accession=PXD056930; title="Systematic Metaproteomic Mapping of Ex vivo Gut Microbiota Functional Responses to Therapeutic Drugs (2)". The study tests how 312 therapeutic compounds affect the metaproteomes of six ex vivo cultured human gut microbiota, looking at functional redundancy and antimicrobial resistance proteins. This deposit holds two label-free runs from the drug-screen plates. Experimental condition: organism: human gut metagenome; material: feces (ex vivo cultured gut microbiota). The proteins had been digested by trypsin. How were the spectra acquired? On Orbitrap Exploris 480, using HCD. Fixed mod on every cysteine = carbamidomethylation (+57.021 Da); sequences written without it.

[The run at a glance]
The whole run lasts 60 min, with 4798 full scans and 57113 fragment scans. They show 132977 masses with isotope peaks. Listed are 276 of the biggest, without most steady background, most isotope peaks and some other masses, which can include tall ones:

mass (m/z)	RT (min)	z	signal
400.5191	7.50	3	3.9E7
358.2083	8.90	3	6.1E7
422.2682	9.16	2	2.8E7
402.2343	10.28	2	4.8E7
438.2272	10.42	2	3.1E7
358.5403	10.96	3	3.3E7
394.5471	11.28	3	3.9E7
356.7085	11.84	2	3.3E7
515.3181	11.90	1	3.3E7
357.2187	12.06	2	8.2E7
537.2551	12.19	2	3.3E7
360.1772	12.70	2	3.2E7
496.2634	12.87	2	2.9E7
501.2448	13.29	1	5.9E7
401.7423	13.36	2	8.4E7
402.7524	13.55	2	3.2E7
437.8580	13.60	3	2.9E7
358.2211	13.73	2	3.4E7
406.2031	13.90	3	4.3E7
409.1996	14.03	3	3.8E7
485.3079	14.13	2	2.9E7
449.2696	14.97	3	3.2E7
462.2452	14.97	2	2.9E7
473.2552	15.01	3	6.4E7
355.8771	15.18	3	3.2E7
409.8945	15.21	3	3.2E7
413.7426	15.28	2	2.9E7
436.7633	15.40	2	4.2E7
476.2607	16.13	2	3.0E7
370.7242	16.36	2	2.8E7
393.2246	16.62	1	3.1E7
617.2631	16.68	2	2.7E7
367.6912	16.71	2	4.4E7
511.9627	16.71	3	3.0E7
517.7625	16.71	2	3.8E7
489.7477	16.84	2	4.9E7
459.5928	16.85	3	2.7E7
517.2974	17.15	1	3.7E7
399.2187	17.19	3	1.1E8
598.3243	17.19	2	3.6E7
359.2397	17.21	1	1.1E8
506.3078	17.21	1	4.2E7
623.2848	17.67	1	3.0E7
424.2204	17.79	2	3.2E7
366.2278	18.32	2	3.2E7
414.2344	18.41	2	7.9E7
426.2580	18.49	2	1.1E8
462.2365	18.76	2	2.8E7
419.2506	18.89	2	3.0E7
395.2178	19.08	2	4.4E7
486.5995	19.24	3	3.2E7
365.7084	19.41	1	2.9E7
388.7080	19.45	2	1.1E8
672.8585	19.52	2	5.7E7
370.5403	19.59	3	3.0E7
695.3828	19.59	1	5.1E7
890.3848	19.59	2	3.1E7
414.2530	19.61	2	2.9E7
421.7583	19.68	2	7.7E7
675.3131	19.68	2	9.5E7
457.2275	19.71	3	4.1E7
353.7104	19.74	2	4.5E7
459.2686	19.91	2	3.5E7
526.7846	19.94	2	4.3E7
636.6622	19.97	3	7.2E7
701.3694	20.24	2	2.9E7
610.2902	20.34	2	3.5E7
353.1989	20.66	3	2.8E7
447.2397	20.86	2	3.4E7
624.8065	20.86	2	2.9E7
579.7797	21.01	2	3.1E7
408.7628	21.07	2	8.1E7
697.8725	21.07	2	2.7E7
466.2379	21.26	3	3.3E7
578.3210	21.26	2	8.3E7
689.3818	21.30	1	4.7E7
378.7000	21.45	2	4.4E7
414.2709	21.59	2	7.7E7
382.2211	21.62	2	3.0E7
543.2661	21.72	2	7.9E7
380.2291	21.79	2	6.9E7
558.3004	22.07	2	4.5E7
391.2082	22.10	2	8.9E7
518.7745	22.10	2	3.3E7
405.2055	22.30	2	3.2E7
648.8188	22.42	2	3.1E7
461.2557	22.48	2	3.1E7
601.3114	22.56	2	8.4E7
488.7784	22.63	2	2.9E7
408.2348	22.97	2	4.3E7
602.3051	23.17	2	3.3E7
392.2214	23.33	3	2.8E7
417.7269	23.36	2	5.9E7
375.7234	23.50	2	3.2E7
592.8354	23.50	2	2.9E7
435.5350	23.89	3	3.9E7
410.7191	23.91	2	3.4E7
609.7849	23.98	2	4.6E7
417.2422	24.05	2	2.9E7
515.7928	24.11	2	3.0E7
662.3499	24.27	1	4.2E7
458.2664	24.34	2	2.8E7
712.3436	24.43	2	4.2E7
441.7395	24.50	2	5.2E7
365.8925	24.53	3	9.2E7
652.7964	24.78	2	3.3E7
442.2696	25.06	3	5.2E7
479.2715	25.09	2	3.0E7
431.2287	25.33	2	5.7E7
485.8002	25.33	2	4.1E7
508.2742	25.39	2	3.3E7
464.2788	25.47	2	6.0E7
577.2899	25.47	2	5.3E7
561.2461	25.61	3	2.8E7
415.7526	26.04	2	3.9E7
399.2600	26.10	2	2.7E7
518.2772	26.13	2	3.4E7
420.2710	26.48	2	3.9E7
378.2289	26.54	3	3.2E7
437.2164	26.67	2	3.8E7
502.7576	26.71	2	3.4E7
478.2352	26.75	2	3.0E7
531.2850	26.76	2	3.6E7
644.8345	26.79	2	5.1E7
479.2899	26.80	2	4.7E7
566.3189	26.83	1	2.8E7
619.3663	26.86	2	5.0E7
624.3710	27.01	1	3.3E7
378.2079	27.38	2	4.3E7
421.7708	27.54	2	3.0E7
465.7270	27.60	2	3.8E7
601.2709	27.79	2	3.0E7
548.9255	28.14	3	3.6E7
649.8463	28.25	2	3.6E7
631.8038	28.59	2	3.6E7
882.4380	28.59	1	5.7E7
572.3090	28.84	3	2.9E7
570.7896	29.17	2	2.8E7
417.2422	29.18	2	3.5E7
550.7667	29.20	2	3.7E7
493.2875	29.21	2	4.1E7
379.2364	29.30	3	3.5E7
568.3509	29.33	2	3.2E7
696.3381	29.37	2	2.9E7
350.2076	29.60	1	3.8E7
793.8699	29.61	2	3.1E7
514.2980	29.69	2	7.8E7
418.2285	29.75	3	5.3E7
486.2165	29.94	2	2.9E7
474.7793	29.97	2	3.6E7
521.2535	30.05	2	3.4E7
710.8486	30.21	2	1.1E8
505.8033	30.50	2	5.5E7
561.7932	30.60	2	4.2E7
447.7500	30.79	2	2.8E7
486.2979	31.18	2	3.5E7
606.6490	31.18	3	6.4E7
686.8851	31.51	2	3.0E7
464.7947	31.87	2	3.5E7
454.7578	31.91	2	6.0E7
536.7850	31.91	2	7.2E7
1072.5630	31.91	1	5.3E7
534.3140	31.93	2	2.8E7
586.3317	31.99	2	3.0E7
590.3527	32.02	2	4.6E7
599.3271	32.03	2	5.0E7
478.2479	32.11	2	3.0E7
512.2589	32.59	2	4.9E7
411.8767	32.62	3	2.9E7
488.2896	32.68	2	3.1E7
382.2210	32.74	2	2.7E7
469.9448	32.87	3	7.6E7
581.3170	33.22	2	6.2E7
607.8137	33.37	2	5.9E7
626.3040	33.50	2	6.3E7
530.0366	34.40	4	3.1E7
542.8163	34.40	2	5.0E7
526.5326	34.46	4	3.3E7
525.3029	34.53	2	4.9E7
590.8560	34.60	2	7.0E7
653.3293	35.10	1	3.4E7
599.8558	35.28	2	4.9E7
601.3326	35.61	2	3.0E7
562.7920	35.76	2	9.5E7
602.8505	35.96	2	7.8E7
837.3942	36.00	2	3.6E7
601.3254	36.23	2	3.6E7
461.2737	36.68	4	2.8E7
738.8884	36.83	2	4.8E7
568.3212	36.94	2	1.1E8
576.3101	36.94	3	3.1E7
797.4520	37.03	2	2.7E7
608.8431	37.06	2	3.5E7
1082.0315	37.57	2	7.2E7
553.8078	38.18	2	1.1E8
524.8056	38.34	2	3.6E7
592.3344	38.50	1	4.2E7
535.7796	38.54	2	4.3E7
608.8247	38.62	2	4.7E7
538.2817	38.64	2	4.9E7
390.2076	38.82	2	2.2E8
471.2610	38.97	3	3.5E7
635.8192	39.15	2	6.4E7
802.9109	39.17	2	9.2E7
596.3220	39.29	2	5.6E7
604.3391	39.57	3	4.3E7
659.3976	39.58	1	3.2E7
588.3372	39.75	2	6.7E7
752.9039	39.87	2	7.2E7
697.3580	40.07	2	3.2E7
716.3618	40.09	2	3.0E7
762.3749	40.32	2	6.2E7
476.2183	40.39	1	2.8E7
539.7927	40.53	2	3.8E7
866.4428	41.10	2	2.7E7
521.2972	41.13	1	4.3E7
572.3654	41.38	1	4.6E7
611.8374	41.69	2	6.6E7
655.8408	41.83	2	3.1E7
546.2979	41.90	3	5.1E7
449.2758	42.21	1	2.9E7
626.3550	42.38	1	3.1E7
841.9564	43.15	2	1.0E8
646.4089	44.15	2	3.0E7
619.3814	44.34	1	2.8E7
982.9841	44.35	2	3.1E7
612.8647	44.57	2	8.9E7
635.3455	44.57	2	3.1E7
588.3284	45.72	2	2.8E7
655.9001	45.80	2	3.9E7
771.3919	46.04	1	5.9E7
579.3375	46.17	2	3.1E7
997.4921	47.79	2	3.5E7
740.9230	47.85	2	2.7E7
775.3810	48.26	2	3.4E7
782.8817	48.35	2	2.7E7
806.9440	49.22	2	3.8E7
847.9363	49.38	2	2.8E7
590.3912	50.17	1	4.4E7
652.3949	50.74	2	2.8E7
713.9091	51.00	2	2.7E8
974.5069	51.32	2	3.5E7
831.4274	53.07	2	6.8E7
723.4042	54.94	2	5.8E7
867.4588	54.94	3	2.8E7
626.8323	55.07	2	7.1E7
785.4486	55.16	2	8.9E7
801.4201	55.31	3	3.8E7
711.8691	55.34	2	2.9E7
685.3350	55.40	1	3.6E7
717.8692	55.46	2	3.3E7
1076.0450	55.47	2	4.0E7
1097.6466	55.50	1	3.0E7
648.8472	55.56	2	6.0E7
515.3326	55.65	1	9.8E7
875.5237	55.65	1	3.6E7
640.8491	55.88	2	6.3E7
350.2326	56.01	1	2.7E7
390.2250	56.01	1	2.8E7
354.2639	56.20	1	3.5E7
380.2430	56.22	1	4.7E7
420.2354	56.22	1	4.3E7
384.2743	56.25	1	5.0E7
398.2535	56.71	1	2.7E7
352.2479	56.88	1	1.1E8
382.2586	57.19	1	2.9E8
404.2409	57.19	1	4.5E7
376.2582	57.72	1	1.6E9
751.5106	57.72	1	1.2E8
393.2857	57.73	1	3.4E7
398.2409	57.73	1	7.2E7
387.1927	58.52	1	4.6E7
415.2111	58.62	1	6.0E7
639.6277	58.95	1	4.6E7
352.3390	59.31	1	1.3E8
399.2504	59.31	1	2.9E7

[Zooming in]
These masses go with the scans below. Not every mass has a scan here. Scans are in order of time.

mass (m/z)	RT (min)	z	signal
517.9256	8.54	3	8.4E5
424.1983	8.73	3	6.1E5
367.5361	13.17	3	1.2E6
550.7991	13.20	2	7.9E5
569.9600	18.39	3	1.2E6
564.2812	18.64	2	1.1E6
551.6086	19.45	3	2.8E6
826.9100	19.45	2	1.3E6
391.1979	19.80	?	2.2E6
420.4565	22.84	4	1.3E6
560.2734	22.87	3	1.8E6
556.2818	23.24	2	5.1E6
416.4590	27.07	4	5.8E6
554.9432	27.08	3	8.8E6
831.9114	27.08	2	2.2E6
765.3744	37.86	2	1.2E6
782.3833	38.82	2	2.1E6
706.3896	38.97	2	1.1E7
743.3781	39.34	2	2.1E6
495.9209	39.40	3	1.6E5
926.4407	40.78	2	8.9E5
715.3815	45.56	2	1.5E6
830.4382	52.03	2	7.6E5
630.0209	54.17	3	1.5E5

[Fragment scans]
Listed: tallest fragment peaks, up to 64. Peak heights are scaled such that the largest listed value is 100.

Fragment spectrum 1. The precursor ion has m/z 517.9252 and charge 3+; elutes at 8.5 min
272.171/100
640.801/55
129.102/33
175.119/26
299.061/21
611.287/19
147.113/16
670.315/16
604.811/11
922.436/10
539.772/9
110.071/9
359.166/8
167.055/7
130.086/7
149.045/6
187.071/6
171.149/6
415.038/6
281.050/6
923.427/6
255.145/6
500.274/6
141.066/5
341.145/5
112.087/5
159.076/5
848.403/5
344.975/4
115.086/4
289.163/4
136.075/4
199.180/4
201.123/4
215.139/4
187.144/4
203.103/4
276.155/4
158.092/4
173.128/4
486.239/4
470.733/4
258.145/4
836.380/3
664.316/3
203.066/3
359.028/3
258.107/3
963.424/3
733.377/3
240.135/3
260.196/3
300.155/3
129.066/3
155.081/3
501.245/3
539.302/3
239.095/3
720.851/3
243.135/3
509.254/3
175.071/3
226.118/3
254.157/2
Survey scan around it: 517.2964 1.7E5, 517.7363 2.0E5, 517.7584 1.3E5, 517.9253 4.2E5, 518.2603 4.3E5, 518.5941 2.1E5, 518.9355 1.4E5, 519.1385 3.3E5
Interpreted peaks: no assignments
Best candidate: no reliable match

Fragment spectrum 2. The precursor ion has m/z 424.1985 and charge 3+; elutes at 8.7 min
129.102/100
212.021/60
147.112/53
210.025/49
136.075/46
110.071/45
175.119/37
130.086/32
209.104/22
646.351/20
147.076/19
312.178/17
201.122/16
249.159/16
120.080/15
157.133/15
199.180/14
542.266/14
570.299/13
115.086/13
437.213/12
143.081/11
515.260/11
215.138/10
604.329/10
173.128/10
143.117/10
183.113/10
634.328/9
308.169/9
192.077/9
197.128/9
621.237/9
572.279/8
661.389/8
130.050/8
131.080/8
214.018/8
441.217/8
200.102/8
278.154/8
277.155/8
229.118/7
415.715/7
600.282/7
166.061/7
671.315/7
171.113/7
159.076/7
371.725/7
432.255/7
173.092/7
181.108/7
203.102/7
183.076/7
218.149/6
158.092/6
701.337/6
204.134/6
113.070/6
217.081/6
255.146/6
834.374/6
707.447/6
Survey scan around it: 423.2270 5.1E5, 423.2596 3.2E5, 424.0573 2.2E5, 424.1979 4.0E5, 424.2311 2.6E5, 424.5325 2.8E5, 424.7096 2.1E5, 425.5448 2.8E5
Interpreted peaks: y1 +R at 175.119, y2 +H at 312.178, y3 +E at 441.217, y4 +T at 542.266, y5 +E at 671.315, y6 +Y at 834.374, b2 +AH at 209.104, b3 +V at 308.169, b4 +E at 437.213, b5 +Y at 600.282, y1-NH3 at 158.092, a2 at 181.108, a5 at 572.279, Imm-H at 110.071, Imm-Y at 136.075
Best candidate: AHVEYETEHR
Est. probability: 0.99
Alternatives: nothing close

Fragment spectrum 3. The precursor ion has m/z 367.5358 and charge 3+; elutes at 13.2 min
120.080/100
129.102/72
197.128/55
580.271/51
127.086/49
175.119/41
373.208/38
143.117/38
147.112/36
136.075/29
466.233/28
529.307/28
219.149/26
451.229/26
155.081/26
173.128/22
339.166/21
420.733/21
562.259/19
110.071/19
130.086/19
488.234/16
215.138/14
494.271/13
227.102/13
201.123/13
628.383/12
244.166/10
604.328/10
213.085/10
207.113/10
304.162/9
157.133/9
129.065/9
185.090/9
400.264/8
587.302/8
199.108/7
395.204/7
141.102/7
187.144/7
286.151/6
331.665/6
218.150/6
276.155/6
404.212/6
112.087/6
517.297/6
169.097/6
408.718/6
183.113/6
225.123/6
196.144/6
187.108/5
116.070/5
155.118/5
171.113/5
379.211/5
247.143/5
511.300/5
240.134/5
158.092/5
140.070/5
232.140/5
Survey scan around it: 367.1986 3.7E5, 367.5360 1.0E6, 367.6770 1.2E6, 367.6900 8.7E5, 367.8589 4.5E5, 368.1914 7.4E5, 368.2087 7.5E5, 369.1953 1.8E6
Interpreted peaks: y1 +K at 147.112, y2 +P at 244.166, y3 +R at 400.264, y4 +E at 529.307, y5 +V at 628.383, y1-H2O at 129.102, y1-NH3 at 130.086, y4-H2O at 511.300, y7-H2O^2 at 420.733, b2-H2O at 225.123, a2 at 215.138, Imm-R-NH3 at 112.087
Best candidate: ELETVERPK
Est. probability: 0.90
Alternatives: nothing close

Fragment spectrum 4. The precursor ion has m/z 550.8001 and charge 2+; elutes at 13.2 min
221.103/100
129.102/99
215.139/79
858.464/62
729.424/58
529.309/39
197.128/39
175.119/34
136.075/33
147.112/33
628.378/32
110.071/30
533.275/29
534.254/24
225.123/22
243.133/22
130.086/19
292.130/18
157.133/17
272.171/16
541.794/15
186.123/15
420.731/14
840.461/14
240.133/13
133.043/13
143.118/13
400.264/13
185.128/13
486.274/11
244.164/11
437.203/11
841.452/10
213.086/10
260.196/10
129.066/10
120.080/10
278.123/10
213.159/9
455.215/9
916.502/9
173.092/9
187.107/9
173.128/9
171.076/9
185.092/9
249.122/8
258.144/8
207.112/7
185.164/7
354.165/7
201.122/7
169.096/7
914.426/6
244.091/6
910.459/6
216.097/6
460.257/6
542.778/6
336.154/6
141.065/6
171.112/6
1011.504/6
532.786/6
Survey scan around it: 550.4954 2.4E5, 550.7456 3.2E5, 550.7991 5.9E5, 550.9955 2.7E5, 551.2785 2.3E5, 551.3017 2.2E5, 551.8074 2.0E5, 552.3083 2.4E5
The same neutral mass as scan 3, at another charge and at about the same time. Shared peaks include scan 3's y1, y2, y3, y4 and y5.
Interpreted peaks: y1 +K at 147.112, y2 +P at 244.164, y3 +R at 400.264, y4 +E at 529.309, y5 +V at 628.378, y6 +T at 729.424, y7 +E at 858.464, y8^2 +L at 486.274, b2 +EL at 243.133, y1-H2O at 129.102, y1-NH3 at 130.086, y7-H2O at 840.461, y7-NH3 at 841.452, y7-H2O^2 at 420.731, b2-H2O at 225.123, b3-H2O at 354.165, b4-H2O at 455.215, a2 at 215.139, prec-H2O^2 at 541.794
Best candidate: ELETVERPK
Est. probability: 0.99
Alternatives: nothing close

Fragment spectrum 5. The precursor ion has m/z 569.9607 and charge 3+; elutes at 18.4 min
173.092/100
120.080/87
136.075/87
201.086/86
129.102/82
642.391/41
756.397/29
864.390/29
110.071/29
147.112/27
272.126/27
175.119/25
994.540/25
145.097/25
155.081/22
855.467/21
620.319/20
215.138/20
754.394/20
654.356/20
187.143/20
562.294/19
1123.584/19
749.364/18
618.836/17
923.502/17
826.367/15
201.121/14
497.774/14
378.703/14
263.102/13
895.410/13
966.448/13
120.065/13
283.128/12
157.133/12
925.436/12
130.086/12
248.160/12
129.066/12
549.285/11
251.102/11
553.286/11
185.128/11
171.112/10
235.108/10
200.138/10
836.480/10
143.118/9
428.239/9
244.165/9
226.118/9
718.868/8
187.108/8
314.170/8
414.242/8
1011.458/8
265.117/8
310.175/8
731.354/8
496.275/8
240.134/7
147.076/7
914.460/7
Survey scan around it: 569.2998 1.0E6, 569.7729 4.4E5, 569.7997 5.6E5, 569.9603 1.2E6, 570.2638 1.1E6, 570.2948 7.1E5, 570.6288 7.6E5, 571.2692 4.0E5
Interpreted peaks: y1 +R at 175.119, y5 at 642.391, y8 +SGH at 923.502, y9 +A at 994.540, y9^2 at 497.774, y10 +E at 1123.584, y10^2 at 562.294, y11^2 +L at 618.836, y12^2 +A at 654.356, y14^2 +AE at 754.394, b2 +AE at 201.086, b3 +A at 272.126, y3-H2O at 414.242, y10-H2O^2 at 553.286, a2 at 173.092, int. EAL at 314.170, Imm-H at 110.071
Best candidate: AEAEALEASGHPLKER
Est. probability: 0.99
Alternatives: nothing close

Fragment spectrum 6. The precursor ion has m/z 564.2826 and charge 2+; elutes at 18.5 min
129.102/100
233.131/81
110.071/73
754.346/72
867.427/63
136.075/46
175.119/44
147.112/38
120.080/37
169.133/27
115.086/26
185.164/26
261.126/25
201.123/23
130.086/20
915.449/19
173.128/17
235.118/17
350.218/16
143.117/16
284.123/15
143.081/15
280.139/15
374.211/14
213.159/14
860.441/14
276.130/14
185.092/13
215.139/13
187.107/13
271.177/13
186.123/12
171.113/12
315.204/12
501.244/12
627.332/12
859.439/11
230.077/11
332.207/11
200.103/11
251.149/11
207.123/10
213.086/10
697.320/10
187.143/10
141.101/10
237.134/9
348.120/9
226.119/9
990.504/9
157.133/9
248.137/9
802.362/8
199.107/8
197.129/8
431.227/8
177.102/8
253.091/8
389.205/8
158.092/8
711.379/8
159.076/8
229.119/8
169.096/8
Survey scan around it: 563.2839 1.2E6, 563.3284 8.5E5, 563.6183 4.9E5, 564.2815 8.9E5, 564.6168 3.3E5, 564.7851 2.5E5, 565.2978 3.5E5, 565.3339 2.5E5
Interpreted peaks: y1 +R at 175.119, y7 at 697.320, y8 +G at 754.346, y9 +I at 867.427, b2 +M[+15.9949]I at 261.126, b3 +I at 374.211, b4 +G at 431.227, y1-NH3 at 158.092, b2-CH4SO at 197.129, a2 at 233.131, Imm-Y at 136.075
Best candidate: M[+15.9949]IIGGGSAYSR
Est. probability: 0.90
Alternatives: nothing close

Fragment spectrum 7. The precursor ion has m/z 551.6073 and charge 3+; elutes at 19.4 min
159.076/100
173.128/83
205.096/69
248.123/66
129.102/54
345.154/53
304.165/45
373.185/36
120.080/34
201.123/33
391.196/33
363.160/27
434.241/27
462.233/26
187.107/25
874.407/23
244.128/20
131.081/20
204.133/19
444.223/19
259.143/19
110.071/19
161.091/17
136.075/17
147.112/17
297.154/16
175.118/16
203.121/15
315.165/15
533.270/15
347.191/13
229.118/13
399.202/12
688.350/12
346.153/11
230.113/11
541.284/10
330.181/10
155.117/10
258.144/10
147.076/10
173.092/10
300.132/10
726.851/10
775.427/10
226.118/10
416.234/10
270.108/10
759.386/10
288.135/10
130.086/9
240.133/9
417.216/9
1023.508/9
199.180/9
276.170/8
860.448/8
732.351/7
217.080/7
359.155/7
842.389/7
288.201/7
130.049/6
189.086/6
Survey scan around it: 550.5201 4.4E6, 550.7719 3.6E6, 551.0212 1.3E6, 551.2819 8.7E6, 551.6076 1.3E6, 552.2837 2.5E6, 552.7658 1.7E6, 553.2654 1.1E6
Interpreted peaks: y1 +K at 147.112, y2 +G at 204.133, y7 at 732.351, y8 +K at 860.448, y9 +Y at 1023.508, y14^2 at 726.851, b2 +SI at 201.123, y1-H2O at 129.102, y1-NH3 at 130.086, y2-NH3 at 187.107, a2 at 173.128, Imm-Y at 136.075
Best candidate: SIDTAAAYKNEEGVGK
Est. probability: 0.90
Alternatives: nothing close

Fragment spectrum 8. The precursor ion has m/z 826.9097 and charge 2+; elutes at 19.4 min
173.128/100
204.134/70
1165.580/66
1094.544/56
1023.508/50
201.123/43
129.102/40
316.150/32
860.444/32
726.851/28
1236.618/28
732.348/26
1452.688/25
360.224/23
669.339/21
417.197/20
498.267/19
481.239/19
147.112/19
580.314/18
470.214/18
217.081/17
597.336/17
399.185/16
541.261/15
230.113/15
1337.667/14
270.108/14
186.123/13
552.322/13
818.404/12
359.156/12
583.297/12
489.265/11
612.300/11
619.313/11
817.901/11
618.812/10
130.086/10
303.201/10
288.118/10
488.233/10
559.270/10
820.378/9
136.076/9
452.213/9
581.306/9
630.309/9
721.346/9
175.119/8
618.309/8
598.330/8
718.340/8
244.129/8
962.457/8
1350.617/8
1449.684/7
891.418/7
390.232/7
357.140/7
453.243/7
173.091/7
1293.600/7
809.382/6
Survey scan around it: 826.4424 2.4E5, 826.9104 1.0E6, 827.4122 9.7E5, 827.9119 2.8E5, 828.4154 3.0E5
Same neutral mass as scan 7, at another charge and at about the same time. The peaks in common include scan 7's b2, y1, y2, y7, y8, y9 and y14^2.
Interpreted peaks: y1 +K at 147.112, y2 +G at 204.134, y3 +V at 303.201, y4 +G at 360.224, y5 +E at 489.265, y6 +E at 618.309, y7 +N at 732.348, y8 +K at 860.444, y9 +Y at 1023.508, y10 +A at 1094.544, y11 +A at 1165.580, y11^2 at 583.297, y12 +A at 1236.618, y12^2 at 618.812, y13 +T at 1337.667, y13^2 at 669.339, y14 +D at 1452.688, y14^2 at 726.851, b2 +SI at 201.123, b3 +D at 316.150, b4 +T at 417.197, b5 +A at 488.233, b6 +A at 559.270, b7 +A at 630.309, b12 at 1293.600, b13 +G at 1350.617, b14 +V at 1449.684, y1-H2O at 129.102, y1-NH3 at 130.086, y2-H2O at 186.123, y14-NH3^2 at 718.340, b4-H2O at 399.185, b6-H2O at 541.261, b7-H2O at 612.300, a2 at 173.128, prec-H2O^2 at 817.901, prec-NH3^2 at 818.404, int. TA at 173.091, int. DT at 217.081, int. TAA at 244.129, int. DTA-H2O at 270.108, int. DTA at 288.118, int. DTAA at 359.156, Imm-Y at 136.076, y12^2 13C at 619.313
Best candidate: SIDTAAAYKNEEGVGK
Est. probability: 0.99
Alternatives: nothing close

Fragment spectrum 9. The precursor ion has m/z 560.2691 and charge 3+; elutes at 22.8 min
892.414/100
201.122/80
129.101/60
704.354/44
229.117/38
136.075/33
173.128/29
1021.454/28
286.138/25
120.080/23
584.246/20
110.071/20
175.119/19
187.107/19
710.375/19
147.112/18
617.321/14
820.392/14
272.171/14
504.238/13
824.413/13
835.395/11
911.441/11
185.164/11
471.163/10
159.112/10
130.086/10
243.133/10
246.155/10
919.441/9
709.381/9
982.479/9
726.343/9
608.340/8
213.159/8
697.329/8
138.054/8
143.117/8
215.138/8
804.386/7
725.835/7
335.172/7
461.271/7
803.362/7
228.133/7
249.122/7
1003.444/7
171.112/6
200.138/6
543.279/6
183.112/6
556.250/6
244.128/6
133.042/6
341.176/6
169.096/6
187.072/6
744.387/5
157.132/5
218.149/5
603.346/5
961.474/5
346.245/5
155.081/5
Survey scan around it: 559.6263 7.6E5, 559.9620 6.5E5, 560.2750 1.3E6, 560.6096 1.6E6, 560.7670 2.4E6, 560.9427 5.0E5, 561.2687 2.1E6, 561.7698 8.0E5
Interpreted peaks: y1 +K at 147.112, y2 +A at 218.149, y3 +K at 346.245, y4 +D at 461.271, y5 +F at 608.340, y6 +T at 709.381, y7 +D at 824.413, y8 +S at 911.441, y9 +A at 982.479, y14^2 at 804.386, b4 at 471.163, b5 +I at 584.246, b6 +I at 697.329, y1-H2O at 129.101, y1-NH3 at 130.086, y2-H2O at 200.138, y2-NH3 at 201.122, b2-CH4SO at 155.081, a5 at 556.250, Imm-H at 110.071, Imm-F at 120.080
Best candidate: AM[+15.9949]HDIIASDTFDKAK
Est. probability: 0.65
Alternatives: AM[+15.9949]HDLIASDTFDKAK - 0.25
Leucine and isoleucine cannot be told apart here.

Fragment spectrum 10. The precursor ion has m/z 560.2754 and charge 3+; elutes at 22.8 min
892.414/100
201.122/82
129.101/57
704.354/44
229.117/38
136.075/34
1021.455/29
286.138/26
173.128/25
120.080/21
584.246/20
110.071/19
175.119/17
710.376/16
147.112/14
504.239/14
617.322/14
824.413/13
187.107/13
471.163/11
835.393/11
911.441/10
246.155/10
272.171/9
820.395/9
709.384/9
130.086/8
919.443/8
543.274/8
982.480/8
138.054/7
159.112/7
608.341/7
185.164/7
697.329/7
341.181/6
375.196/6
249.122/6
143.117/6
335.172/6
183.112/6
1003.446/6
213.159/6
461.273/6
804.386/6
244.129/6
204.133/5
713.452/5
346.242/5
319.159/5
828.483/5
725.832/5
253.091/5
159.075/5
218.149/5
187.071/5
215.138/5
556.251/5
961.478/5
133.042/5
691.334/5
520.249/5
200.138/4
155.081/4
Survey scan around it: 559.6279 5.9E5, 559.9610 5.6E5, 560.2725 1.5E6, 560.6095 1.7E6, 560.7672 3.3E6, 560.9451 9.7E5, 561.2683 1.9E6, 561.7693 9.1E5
Interpreted peaks: y1 +K at 147.112, y2 +A at 218.149, y3 +K at 346.242, y4 +D at 461.273, y5 +F at 608.341, y6 +T at 709.384, y7 +D at 824.413, y8 +S at 911.441, y9 +A at 982.480, y14^2 at 804.386, b4 at 471.163, b5 +I at 584.246, b6 +I at 697.329, y1-H2O at 129.101, y1-NH3 at 130.086, y2-H2O at 200.138, y2-NH3 at 201.122, b2-CH4SO at 155.081, b5-CH4SO at 520.249, a5 at 556.251, Imm-H at 110.071, Imm-F at 120.080
Best candidate: AM[+15.9949]HDIIASDTFDKAK
Est. probability: 0.70
Alternatives: AM[+15.9949]HDLIASDTFDKAK - 0.25
Leucine and isoleucine cannot be told apart here.

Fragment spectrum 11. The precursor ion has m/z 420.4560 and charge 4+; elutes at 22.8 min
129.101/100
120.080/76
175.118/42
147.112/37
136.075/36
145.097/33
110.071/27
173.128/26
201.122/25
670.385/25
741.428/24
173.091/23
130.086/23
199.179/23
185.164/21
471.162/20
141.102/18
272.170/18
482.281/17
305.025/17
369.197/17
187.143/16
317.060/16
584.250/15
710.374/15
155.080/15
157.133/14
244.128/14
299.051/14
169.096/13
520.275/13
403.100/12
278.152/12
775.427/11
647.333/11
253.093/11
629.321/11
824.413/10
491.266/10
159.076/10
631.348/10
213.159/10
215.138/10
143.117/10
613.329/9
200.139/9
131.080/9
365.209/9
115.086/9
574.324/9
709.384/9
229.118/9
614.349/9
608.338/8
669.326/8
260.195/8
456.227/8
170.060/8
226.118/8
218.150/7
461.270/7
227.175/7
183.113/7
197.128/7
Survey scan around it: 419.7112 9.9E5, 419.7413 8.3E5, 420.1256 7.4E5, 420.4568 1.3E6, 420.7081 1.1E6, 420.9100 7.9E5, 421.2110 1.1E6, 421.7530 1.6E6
Interpreted peaks: y1 +K at 147.112, y2 +A at 218.150, y4 +DK at 461.270, y5 +F at 608.338, y6 +T at 709.384, y7 +D at 824.413, y8^2 +S at 456.227, b4 at 471.162, b5 +I at 584.250, y1-H2O at 129.101, y1-NH3 at 130.086, y2-H2O at 200.139, y2-NH3 at 201.122, b2-CH4SO at 155.080, Imm-H at 110.071, Imm-F at 120.080
Best candidate: AM[+15.9949]HDIIASDTFDKAK
Est. probability: 0.70
Alternatives: AM[+15.9949]HDLIASDTFDKAK - 0.25
Leucine and isoleucine cannot be told apart here.

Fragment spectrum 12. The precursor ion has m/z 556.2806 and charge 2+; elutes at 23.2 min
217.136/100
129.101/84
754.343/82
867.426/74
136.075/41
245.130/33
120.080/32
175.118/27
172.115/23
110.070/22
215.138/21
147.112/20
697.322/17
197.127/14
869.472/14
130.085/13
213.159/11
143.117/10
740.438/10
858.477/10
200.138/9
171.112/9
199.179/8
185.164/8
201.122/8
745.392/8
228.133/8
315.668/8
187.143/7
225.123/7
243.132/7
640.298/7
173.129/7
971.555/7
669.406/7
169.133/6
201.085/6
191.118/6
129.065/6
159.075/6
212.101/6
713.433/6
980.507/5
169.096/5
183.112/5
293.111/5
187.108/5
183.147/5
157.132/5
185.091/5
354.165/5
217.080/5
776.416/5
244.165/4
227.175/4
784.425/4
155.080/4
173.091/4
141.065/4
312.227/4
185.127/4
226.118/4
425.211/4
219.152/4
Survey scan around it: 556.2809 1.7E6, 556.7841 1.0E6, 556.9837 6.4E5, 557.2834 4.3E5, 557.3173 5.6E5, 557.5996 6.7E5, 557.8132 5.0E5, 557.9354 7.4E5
Relative to scan 6, the neutral mass is about 16.00 Da lighter. Shared peaks include that scan's y1, y7, y8 and y9.
Interpreted peaks: y1 +R at 175.118, y3 +YS at 425.211, y6 +GSA at 640.298, y7 +G at 697.322, y8 +G at 754.343, y9 +I at 867.426, y10 +I at 980.507, b2 +MI at 245.130, a2 at 217.136, int. SA-H2O at 141.065, int. IG-CO at 143.117, int. SA at 159.075, int. IG at 171.112, int. II-CO at 199.179, int. II at 227.175, int. IGG at 228.133, Imm-Y at 136.075
Best candidate: MIIGGGSAYSR
Est. probability: 0.99
Alternatives: nothing close

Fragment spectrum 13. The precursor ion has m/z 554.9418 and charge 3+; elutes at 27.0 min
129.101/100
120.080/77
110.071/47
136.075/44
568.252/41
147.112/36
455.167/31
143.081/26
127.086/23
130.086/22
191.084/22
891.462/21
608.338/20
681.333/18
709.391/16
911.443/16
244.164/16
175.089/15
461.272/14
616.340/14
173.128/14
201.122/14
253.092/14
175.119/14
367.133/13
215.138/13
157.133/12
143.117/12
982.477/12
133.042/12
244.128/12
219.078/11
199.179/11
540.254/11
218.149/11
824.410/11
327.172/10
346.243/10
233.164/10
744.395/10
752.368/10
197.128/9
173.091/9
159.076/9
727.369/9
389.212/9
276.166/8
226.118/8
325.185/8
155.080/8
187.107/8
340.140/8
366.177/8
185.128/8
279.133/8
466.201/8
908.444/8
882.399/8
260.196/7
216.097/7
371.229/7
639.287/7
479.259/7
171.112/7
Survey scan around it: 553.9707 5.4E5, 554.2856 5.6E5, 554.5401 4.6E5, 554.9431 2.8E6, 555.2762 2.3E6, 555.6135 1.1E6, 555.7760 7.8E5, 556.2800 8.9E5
Interpreted peaks: y1 +K at 147.112, y2 +A at 218.149, y3 +K at 346.243, y4 +D at 461.272, y5 +F at 608.338, y6 +T at 709.391, y7 +D at 824.410, y8 +S at 911.443, y9 +A at 982.477, b3 +AMH at 340.140, b4 +D at 455.167, b5 +I at 568.252, b6 +I at 681.333, b7 +A at 752.368, y1-H2O at 129.101, y1-NH3 at 130.086, y2-NH3 at 201.122, b4-H2O^2 at 219.078, a2 at 175.089, a5 at 540.254, int. IA-CO at 157.133, int. AS at 159.076, int. IA at 185.128, int. DK at 244.128, int. HD at 253.092, int. HDI at 366.177, int. HDII at 479.259, Imm-H at 110.071, Imm-F at 120.080
Best candidate: AMHDIIASDTFDKAK
Est. probability: 0.70
Alternatives: AMHDLIASDTFDKAK - 0.25
Leucine and isoleucine cannot be told apart here.

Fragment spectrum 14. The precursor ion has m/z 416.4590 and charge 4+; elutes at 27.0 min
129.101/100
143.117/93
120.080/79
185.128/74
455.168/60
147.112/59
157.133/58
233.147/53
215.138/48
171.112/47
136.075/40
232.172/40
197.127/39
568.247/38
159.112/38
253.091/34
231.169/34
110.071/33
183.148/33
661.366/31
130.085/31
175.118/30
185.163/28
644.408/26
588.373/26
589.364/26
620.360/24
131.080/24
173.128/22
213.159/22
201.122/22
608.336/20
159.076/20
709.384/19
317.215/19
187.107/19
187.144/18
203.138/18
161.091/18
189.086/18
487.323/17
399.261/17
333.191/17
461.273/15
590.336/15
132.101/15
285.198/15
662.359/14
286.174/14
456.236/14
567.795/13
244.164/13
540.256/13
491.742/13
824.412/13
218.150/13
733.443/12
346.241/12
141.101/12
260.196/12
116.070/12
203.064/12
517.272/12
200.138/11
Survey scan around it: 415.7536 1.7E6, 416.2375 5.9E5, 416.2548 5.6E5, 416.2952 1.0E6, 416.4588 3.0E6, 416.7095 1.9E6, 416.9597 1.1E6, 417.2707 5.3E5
Interpreted peaks: y1 +K at 147.112, y2 +A at 218.150, y3 +K at 346.241, y4 +D at 461.273, y5 +F at 608.336, y6 +T at 709.384, y7 +D at 824.412, y9^2 +AS at 491.742, b4 at 455.168, b5 +I at 568.247, y1-H2O at 129.101, y1-NH3 at 130.085, y2-H2O at 200.138, y2-NH3 at 201.122, y5-H2O at 590.336, a5 at 540.256, Imm-H at 110.071, Imm-F at 120.080
Best candidate: AMHDIIASDTFDKAK
Est. probability: 0.70
Alternatives: AMHDLIASDTFDKAK - 0.25
Leucine and isoleucine cannot be told apart here.

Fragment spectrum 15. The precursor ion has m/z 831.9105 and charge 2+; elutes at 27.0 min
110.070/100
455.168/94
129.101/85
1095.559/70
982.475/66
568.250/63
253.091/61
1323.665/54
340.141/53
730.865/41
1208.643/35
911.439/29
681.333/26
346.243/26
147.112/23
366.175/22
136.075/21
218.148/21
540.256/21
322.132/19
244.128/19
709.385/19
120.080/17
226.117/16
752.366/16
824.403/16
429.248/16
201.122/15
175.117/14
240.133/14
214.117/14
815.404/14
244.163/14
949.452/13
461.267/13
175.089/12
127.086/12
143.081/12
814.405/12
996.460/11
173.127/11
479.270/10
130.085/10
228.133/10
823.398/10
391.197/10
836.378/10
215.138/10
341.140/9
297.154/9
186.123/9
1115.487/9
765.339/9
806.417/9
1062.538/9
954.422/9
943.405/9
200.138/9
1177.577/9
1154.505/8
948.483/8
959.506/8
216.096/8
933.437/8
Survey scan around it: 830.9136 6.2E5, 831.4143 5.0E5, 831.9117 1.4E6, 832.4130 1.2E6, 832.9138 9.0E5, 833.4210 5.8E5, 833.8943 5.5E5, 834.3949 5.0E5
Interpreted peaks: y1 +K at 147.112, y2 +A at 218.148, y3 +K at 346.243, y4 +D at 461.267, y6 +TF at 709.385, y7 +D at 824.403, y8 +S at 911.439, y9 +A at 982.475, y10 +I at 1095.559, y11 +I at 1208.643, y12 +D at 1323.665, y13^2 +H at 730.865, b3 +AMH at 340.141, b4 +D at 455.168, b5 +I at 568.250, b6 +I at 681.333, b7 +A at 752.366, b9 +SD at 954.422, y1-H2O at 129.101, y1-NH3 at 130.085, y2-H2O at 200.138, y2-NH3 at 201.122, b3-H2O at 322.132, a2 at 175.089, a5 at 540.256, prec-NH3^2 at 823.398, int. DK at 244.128, int. HD at 253.091, int. HDI at 366.175, int. FDK at 391.197, Imm-H at 110.070, Imm-F at 120.080
Best candidate: AMHDIIASDTFDKAK
Est. probability: 0.70
Alternatives: AMHDLIASDTFDKAK - 0.25
Leucine and isoleucine cannot be told apart here.

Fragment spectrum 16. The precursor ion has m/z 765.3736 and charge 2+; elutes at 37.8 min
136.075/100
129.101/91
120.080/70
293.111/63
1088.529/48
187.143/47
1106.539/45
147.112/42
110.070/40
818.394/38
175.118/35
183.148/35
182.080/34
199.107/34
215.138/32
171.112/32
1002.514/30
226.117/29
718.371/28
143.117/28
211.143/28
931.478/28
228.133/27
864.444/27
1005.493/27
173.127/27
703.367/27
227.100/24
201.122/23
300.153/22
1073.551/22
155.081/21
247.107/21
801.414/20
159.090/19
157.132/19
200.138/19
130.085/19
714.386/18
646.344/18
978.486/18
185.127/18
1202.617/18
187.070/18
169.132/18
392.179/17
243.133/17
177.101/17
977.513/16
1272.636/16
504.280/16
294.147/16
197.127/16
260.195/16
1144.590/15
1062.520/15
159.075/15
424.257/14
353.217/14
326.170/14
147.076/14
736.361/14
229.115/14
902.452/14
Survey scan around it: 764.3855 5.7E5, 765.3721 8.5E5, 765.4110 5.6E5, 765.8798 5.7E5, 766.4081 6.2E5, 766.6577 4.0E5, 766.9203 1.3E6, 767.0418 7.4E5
Interpreted peaks: y1 +Y at 182.080, b2 +DA at 187.070, b3 +L at 300.153, b10 at 1005.493, b11 +T at 1106.539, y2-H2O at 293.111, b11-H2O at 1088.529, a2 at 159.075, int. ALAP at 353.217, Imm-H at 110.070, Imm-Y at 136.075
Best candidate: DALAPHISAETIEY
Est. probability: 0.40
Alternatives: DALAPHISAETLEY - 0.40
Leucine and isoleucine cannot be told apart here.

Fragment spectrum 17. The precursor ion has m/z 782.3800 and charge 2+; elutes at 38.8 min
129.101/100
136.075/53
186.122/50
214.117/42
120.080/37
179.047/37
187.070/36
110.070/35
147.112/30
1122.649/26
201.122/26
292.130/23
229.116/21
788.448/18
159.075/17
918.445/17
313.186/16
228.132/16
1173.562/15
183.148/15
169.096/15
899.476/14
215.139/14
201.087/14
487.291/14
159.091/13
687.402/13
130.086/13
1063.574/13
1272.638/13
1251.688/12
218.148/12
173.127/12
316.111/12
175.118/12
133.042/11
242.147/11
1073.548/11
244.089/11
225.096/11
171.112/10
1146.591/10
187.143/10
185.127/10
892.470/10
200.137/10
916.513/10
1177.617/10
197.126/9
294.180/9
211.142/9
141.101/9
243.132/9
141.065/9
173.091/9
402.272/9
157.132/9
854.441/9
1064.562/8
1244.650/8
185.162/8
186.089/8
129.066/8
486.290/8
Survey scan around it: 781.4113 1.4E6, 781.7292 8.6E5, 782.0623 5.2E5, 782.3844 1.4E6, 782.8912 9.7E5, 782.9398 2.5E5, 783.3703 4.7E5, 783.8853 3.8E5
Interpreted peaks: y1 +K at 147.112, y2 +A at 218.148, y4 +AL at 402.272, y7 +GLD at 687.402, y8 +T at 788.448, y9 +Q at 916.513, y10 +F at 1063.574, y11 +N at 1177.617, b2 +GE at 187.070, b3 +E at 316.111, y1-H2O at 129.101, y1-NH3 at 130.086, y2-H2O at 200.137, y2-NH3 at 201.122, y9-NH3 at 899.476, a2 at 159.075, Imm-F at 120.080
Best candidate: GEEANFQTGLDALAK
Est. probability: 0.90
Alternatives: nothing close

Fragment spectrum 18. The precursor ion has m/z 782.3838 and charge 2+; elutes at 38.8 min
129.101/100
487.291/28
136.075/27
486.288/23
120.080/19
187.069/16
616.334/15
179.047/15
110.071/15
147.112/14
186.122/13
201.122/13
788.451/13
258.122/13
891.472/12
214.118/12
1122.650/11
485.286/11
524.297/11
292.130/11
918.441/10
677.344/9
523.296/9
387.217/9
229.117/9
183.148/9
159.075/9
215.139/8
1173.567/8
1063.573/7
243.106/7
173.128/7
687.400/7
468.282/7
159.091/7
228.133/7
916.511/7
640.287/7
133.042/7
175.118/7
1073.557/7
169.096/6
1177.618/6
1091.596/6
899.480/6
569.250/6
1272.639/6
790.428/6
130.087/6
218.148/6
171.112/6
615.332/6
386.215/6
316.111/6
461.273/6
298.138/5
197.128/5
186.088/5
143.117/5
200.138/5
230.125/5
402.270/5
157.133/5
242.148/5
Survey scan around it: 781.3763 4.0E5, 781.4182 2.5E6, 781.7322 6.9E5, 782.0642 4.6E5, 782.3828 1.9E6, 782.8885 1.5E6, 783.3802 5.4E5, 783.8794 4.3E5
The same precursor as scan 17 and at about the same time. Recurring here: that scan's y1, y2, y4, y7, y8, y9, y10 and y11.
Interpreted peaks: y1 +K at 147.112, y2 +A at 218.148, y4 +AL at 402.270, y7 +GLD at 687.400, y8 +T at 788.451, y9 +Q at 916.511, y10 +F at 1063.573, y11 +N at 1177.618, b2 +GE at 187.069, b3 +E at 316.111, y1-H2O at 129.101, y1-NH3 at 130.087, y2-H2O at 200.138, y2-NH3 at 201.122, y8-NH3^2 at 386.215, y9-NH3 at 899.480, a2 at 159.075, Imm-F at 120.080
Best candidate: GEEANFQTGLDALAK
Est. probability: 0.99
Alternatives: nothing close

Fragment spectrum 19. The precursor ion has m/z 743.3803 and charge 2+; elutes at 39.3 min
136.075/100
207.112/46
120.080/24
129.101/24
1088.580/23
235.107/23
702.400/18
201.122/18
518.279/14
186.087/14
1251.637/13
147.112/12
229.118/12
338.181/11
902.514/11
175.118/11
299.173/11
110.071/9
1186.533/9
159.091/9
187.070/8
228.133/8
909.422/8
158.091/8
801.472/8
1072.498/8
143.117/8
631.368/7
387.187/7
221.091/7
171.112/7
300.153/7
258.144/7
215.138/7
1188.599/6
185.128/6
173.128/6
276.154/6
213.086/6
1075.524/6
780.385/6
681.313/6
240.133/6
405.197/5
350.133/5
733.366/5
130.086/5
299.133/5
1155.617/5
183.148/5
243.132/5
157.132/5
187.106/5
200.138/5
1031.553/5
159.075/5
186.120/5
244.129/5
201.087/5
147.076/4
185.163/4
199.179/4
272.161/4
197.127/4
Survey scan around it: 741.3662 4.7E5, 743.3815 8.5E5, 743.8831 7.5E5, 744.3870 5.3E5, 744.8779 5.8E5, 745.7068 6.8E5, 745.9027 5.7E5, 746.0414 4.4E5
Interpreted peaks: y1 +K at 147.112, y2 +E at 276.154, y3 +E at 405.197, y4 +L at 518.279, y5 +I at 631.368, y6 +A at 702.400, y7 +V at 801.472, y8 +T at 902.514, y9 +E at 1031.553, y10 +G at 1088.580, y11 +Y at 1251.637, b2 +AY at 235.107, y1-H2O at 129.101, y1-NH3 at 130.086, y2-H2O at 258.144, y3-H2O at 387.187, a2 at 207.112, int. VA-CO at 143.117, int. AI-CO at 157.132, int. GE-CO at 159.075, int. VA at 171.112, int. TV-CO at 173.128, int. AI at 185.128, int. GE at 187.070, int. TV at 201.122, int. LE-CO at 215.138, int. YG at 221.091, int. LE at 243.132, int. TVA at 272.161, int. YGE at 350.133, Imm-Y at 136.075
Best candidate: AYYGETVAILEEK
Est. probability: 0.99
Alternatives: nothing close

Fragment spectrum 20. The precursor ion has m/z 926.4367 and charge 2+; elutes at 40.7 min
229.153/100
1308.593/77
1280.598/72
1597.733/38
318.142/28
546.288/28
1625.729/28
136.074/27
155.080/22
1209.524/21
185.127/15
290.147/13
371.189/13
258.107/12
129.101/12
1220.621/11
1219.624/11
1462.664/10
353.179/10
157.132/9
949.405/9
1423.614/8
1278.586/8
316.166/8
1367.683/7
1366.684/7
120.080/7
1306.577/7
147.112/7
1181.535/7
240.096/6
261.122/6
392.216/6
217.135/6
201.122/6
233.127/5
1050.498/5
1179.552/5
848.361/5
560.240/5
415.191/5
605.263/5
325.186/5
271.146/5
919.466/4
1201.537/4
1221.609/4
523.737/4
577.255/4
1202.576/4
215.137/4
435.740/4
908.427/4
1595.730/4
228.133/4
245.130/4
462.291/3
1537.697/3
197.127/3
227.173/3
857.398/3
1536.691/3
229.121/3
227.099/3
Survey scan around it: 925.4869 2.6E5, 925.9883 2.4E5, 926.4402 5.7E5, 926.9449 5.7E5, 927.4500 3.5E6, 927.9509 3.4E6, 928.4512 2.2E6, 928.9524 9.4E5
Interpreted peaks: y1 +K at 147.112, y4 +TTI at 462.291, y8 at 919.466, y9 +M at 1050.498, y10 +E at 1179.552, y11 +E at 1308.593, y12 +D at 1423.614, y13 +L at 1536.691, b2 +AL at 185.127, b3 +M at 316.166, y1-H2O at 129.101, a2 at 157.132, y13 13C at 1537.697
Best candidate: ALMLDEEMDENVTTIK
Est. probability: 0.99
Alternatives: nothing close

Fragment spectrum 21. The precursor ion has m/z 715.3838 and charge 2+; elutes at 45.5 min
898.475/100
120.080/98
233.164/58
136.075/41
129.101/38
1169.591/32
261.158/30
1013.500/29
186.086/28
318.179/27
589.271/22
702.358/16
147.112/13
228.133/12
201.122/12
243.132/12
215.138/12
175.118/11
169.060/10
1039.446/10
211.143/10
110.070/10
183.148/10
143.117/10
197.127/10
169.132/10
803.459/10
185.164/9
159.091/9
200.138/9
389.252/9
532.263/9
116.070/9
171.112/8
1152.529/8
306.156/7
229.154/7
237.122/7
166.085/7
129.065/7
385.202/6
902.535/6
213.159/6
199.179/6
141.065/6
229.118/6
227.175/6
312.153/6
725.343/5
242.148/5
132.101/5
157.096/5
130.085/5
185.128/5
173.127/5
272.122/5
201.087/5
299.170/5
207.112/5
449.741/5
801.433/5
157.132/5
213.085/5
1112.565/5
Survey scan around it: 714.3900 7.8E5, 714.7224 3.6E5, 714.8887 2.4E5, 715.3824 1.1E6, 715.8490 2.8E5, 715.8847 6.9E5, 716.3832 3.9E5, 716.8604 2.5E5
Interpreted peaks: y1 +R at 175.118, y2 +M at 306.156, y5 +GPE at 589.271, y6 +L at 702.358, y7 +V at 801.433, y8 +P at 898.475, y8^2 at 449.741, y9 +D at 1013.500, y10 +V at 1112.565, y11 +G at 1169.591, b2 +FL at 261.158, b3 +G at 318.179, a2 at 233.164, int. GV-CO at 129.101, int. LG-CO at 143.117, int. GV at 157.096, int. PV-CO at 169.132, int. LG at 171.112, int. VL-CO at 185.164, int. PV at 197.127, int. DP at 213.085, int. VL at 213.159, int. GVD at 272.122, int. VDP at 312.153, int. LGVD at 385.202, Imm-F at 120.080
Best candidate: FLGVDPVLGPEMR
Est. probability: 0.99
Alternatives: nothing close

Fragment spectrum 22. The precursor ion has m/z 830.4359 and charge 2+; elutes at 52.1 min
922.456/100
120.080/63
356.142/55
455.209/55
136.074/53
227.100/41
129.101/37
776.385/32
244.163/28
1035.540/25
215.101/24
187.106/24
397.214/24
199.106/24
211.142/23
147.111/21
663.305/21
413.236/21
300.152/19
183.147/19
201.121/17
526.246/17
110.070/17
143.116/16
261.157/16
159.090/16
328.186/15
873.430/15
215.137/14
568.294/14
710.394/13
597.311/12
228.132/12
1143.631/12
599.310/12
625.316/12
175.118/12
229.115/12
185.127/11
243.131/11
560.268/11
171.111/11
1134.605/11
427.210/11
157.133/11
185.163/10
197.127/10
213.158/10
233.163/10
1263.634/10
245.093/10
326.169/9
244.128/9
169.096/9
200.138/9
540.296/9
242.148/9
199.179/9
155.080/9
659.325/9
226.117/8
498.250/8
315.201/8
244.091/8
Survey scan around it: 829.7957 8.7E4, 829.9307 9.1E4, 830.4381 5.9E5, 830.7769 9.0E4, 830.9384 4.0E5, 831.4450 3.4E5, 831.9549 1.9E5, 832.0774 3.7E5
Interpreted peaks: y5 at 597.311, y6 +L at 710.394, y8 +PD at 922.456, y9 +I at 1035.540, b2 +GL at 171.111, b4 +PE at 397.214, b5 +E at 526.246, b6 +V at 625.316, b11 at 1134.605, b12 +E at 1263.634, y2-H2O at 242.148, y2-NH3 at 243.131, a2 at 143.116, a5 at 498.250, int. DLA at 300.152, int. IPD at 326.169, int. PEE at 356.142, int. PEEV at 455.209, int. PEEVI at 568.294, int. PDLAEH at 663.305, Imm-H at 110.070
Best candidate: GLPEEVIPDLAEHLQ
Est. probability: 0.99
Alternatives: nothing close

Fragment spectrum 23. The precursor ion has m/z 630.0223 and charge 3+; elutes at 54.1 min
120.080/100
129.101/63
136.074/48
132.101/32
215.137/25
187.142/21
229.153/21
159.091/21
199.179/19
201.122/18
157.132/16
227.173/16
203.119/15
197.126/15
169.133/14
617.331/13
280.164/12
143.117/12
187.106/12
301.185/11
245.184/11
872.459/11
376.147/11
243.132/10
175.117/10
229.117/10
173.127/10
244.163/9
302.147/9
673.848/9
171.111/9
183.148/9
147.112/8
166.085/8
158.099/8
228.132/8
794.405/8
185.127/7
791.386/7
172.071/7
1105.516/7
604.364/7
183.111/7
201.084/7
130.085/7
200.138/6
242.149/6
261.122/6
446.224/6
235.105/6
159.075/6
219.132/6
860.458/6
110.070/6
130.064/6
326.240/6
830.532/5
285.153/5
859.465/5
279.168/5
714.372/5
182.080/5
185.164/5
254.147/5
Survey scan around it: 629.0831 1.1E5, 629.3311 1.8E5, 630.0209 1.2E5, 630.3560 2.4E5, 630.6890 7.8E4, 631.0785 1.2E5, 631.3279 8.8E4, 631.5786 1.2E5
Interpreted peaks: no assignments
Best candidate: no reliable match

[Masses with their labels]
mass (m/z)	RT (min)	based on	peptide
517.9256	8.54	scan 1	unassigned
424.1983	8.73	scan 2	AHVEYETEHR
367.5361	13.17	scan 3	ELETVERPK
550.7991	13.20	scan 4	ELETVERPK
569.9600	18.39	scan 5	AEAEALEASGHPLKER
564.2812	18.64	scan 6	M[+15.9949]IIGGGSAYSR
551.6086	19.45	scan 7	SIDTAAAYKNEEGVGK
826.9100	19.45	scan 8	SIDTAAAYKNEEGVGK
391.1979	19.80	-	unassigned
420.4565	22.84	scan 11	AM[+15.9949]HDIIASDTFDKAK (I or L uncertain)
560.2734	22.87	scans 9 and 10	AM[+15.9949]HDIIASDTFDKAK (I or L uncertain)
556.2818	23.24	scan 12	MIIGGGSAYSR
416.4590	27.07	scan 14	AMHDIIASDTFDKAK (I or L uncertain)
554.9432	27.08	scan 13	AMHDIIASDTFDKAK (I or L uncertain)
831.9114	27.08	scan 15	AMHDIIASDTFDKAK (I or L uncertain)
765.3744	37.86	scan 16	DALAPHISAETIEY (only a guess)
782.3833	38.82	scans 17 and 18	GEEANFQTGLDALAK
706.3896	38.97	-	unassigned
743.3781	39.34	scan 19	AYYGETVAILEEK
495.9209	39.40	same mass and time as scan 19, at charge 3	AYYGETVAILEEK
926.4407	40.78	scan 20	ALMLDEEMDENVTTIK
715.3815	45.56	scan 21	FLGVDPVLGPEMR
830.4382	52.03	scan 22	GLPEEVIPDLAEHLQ
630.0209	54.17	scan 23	unassigned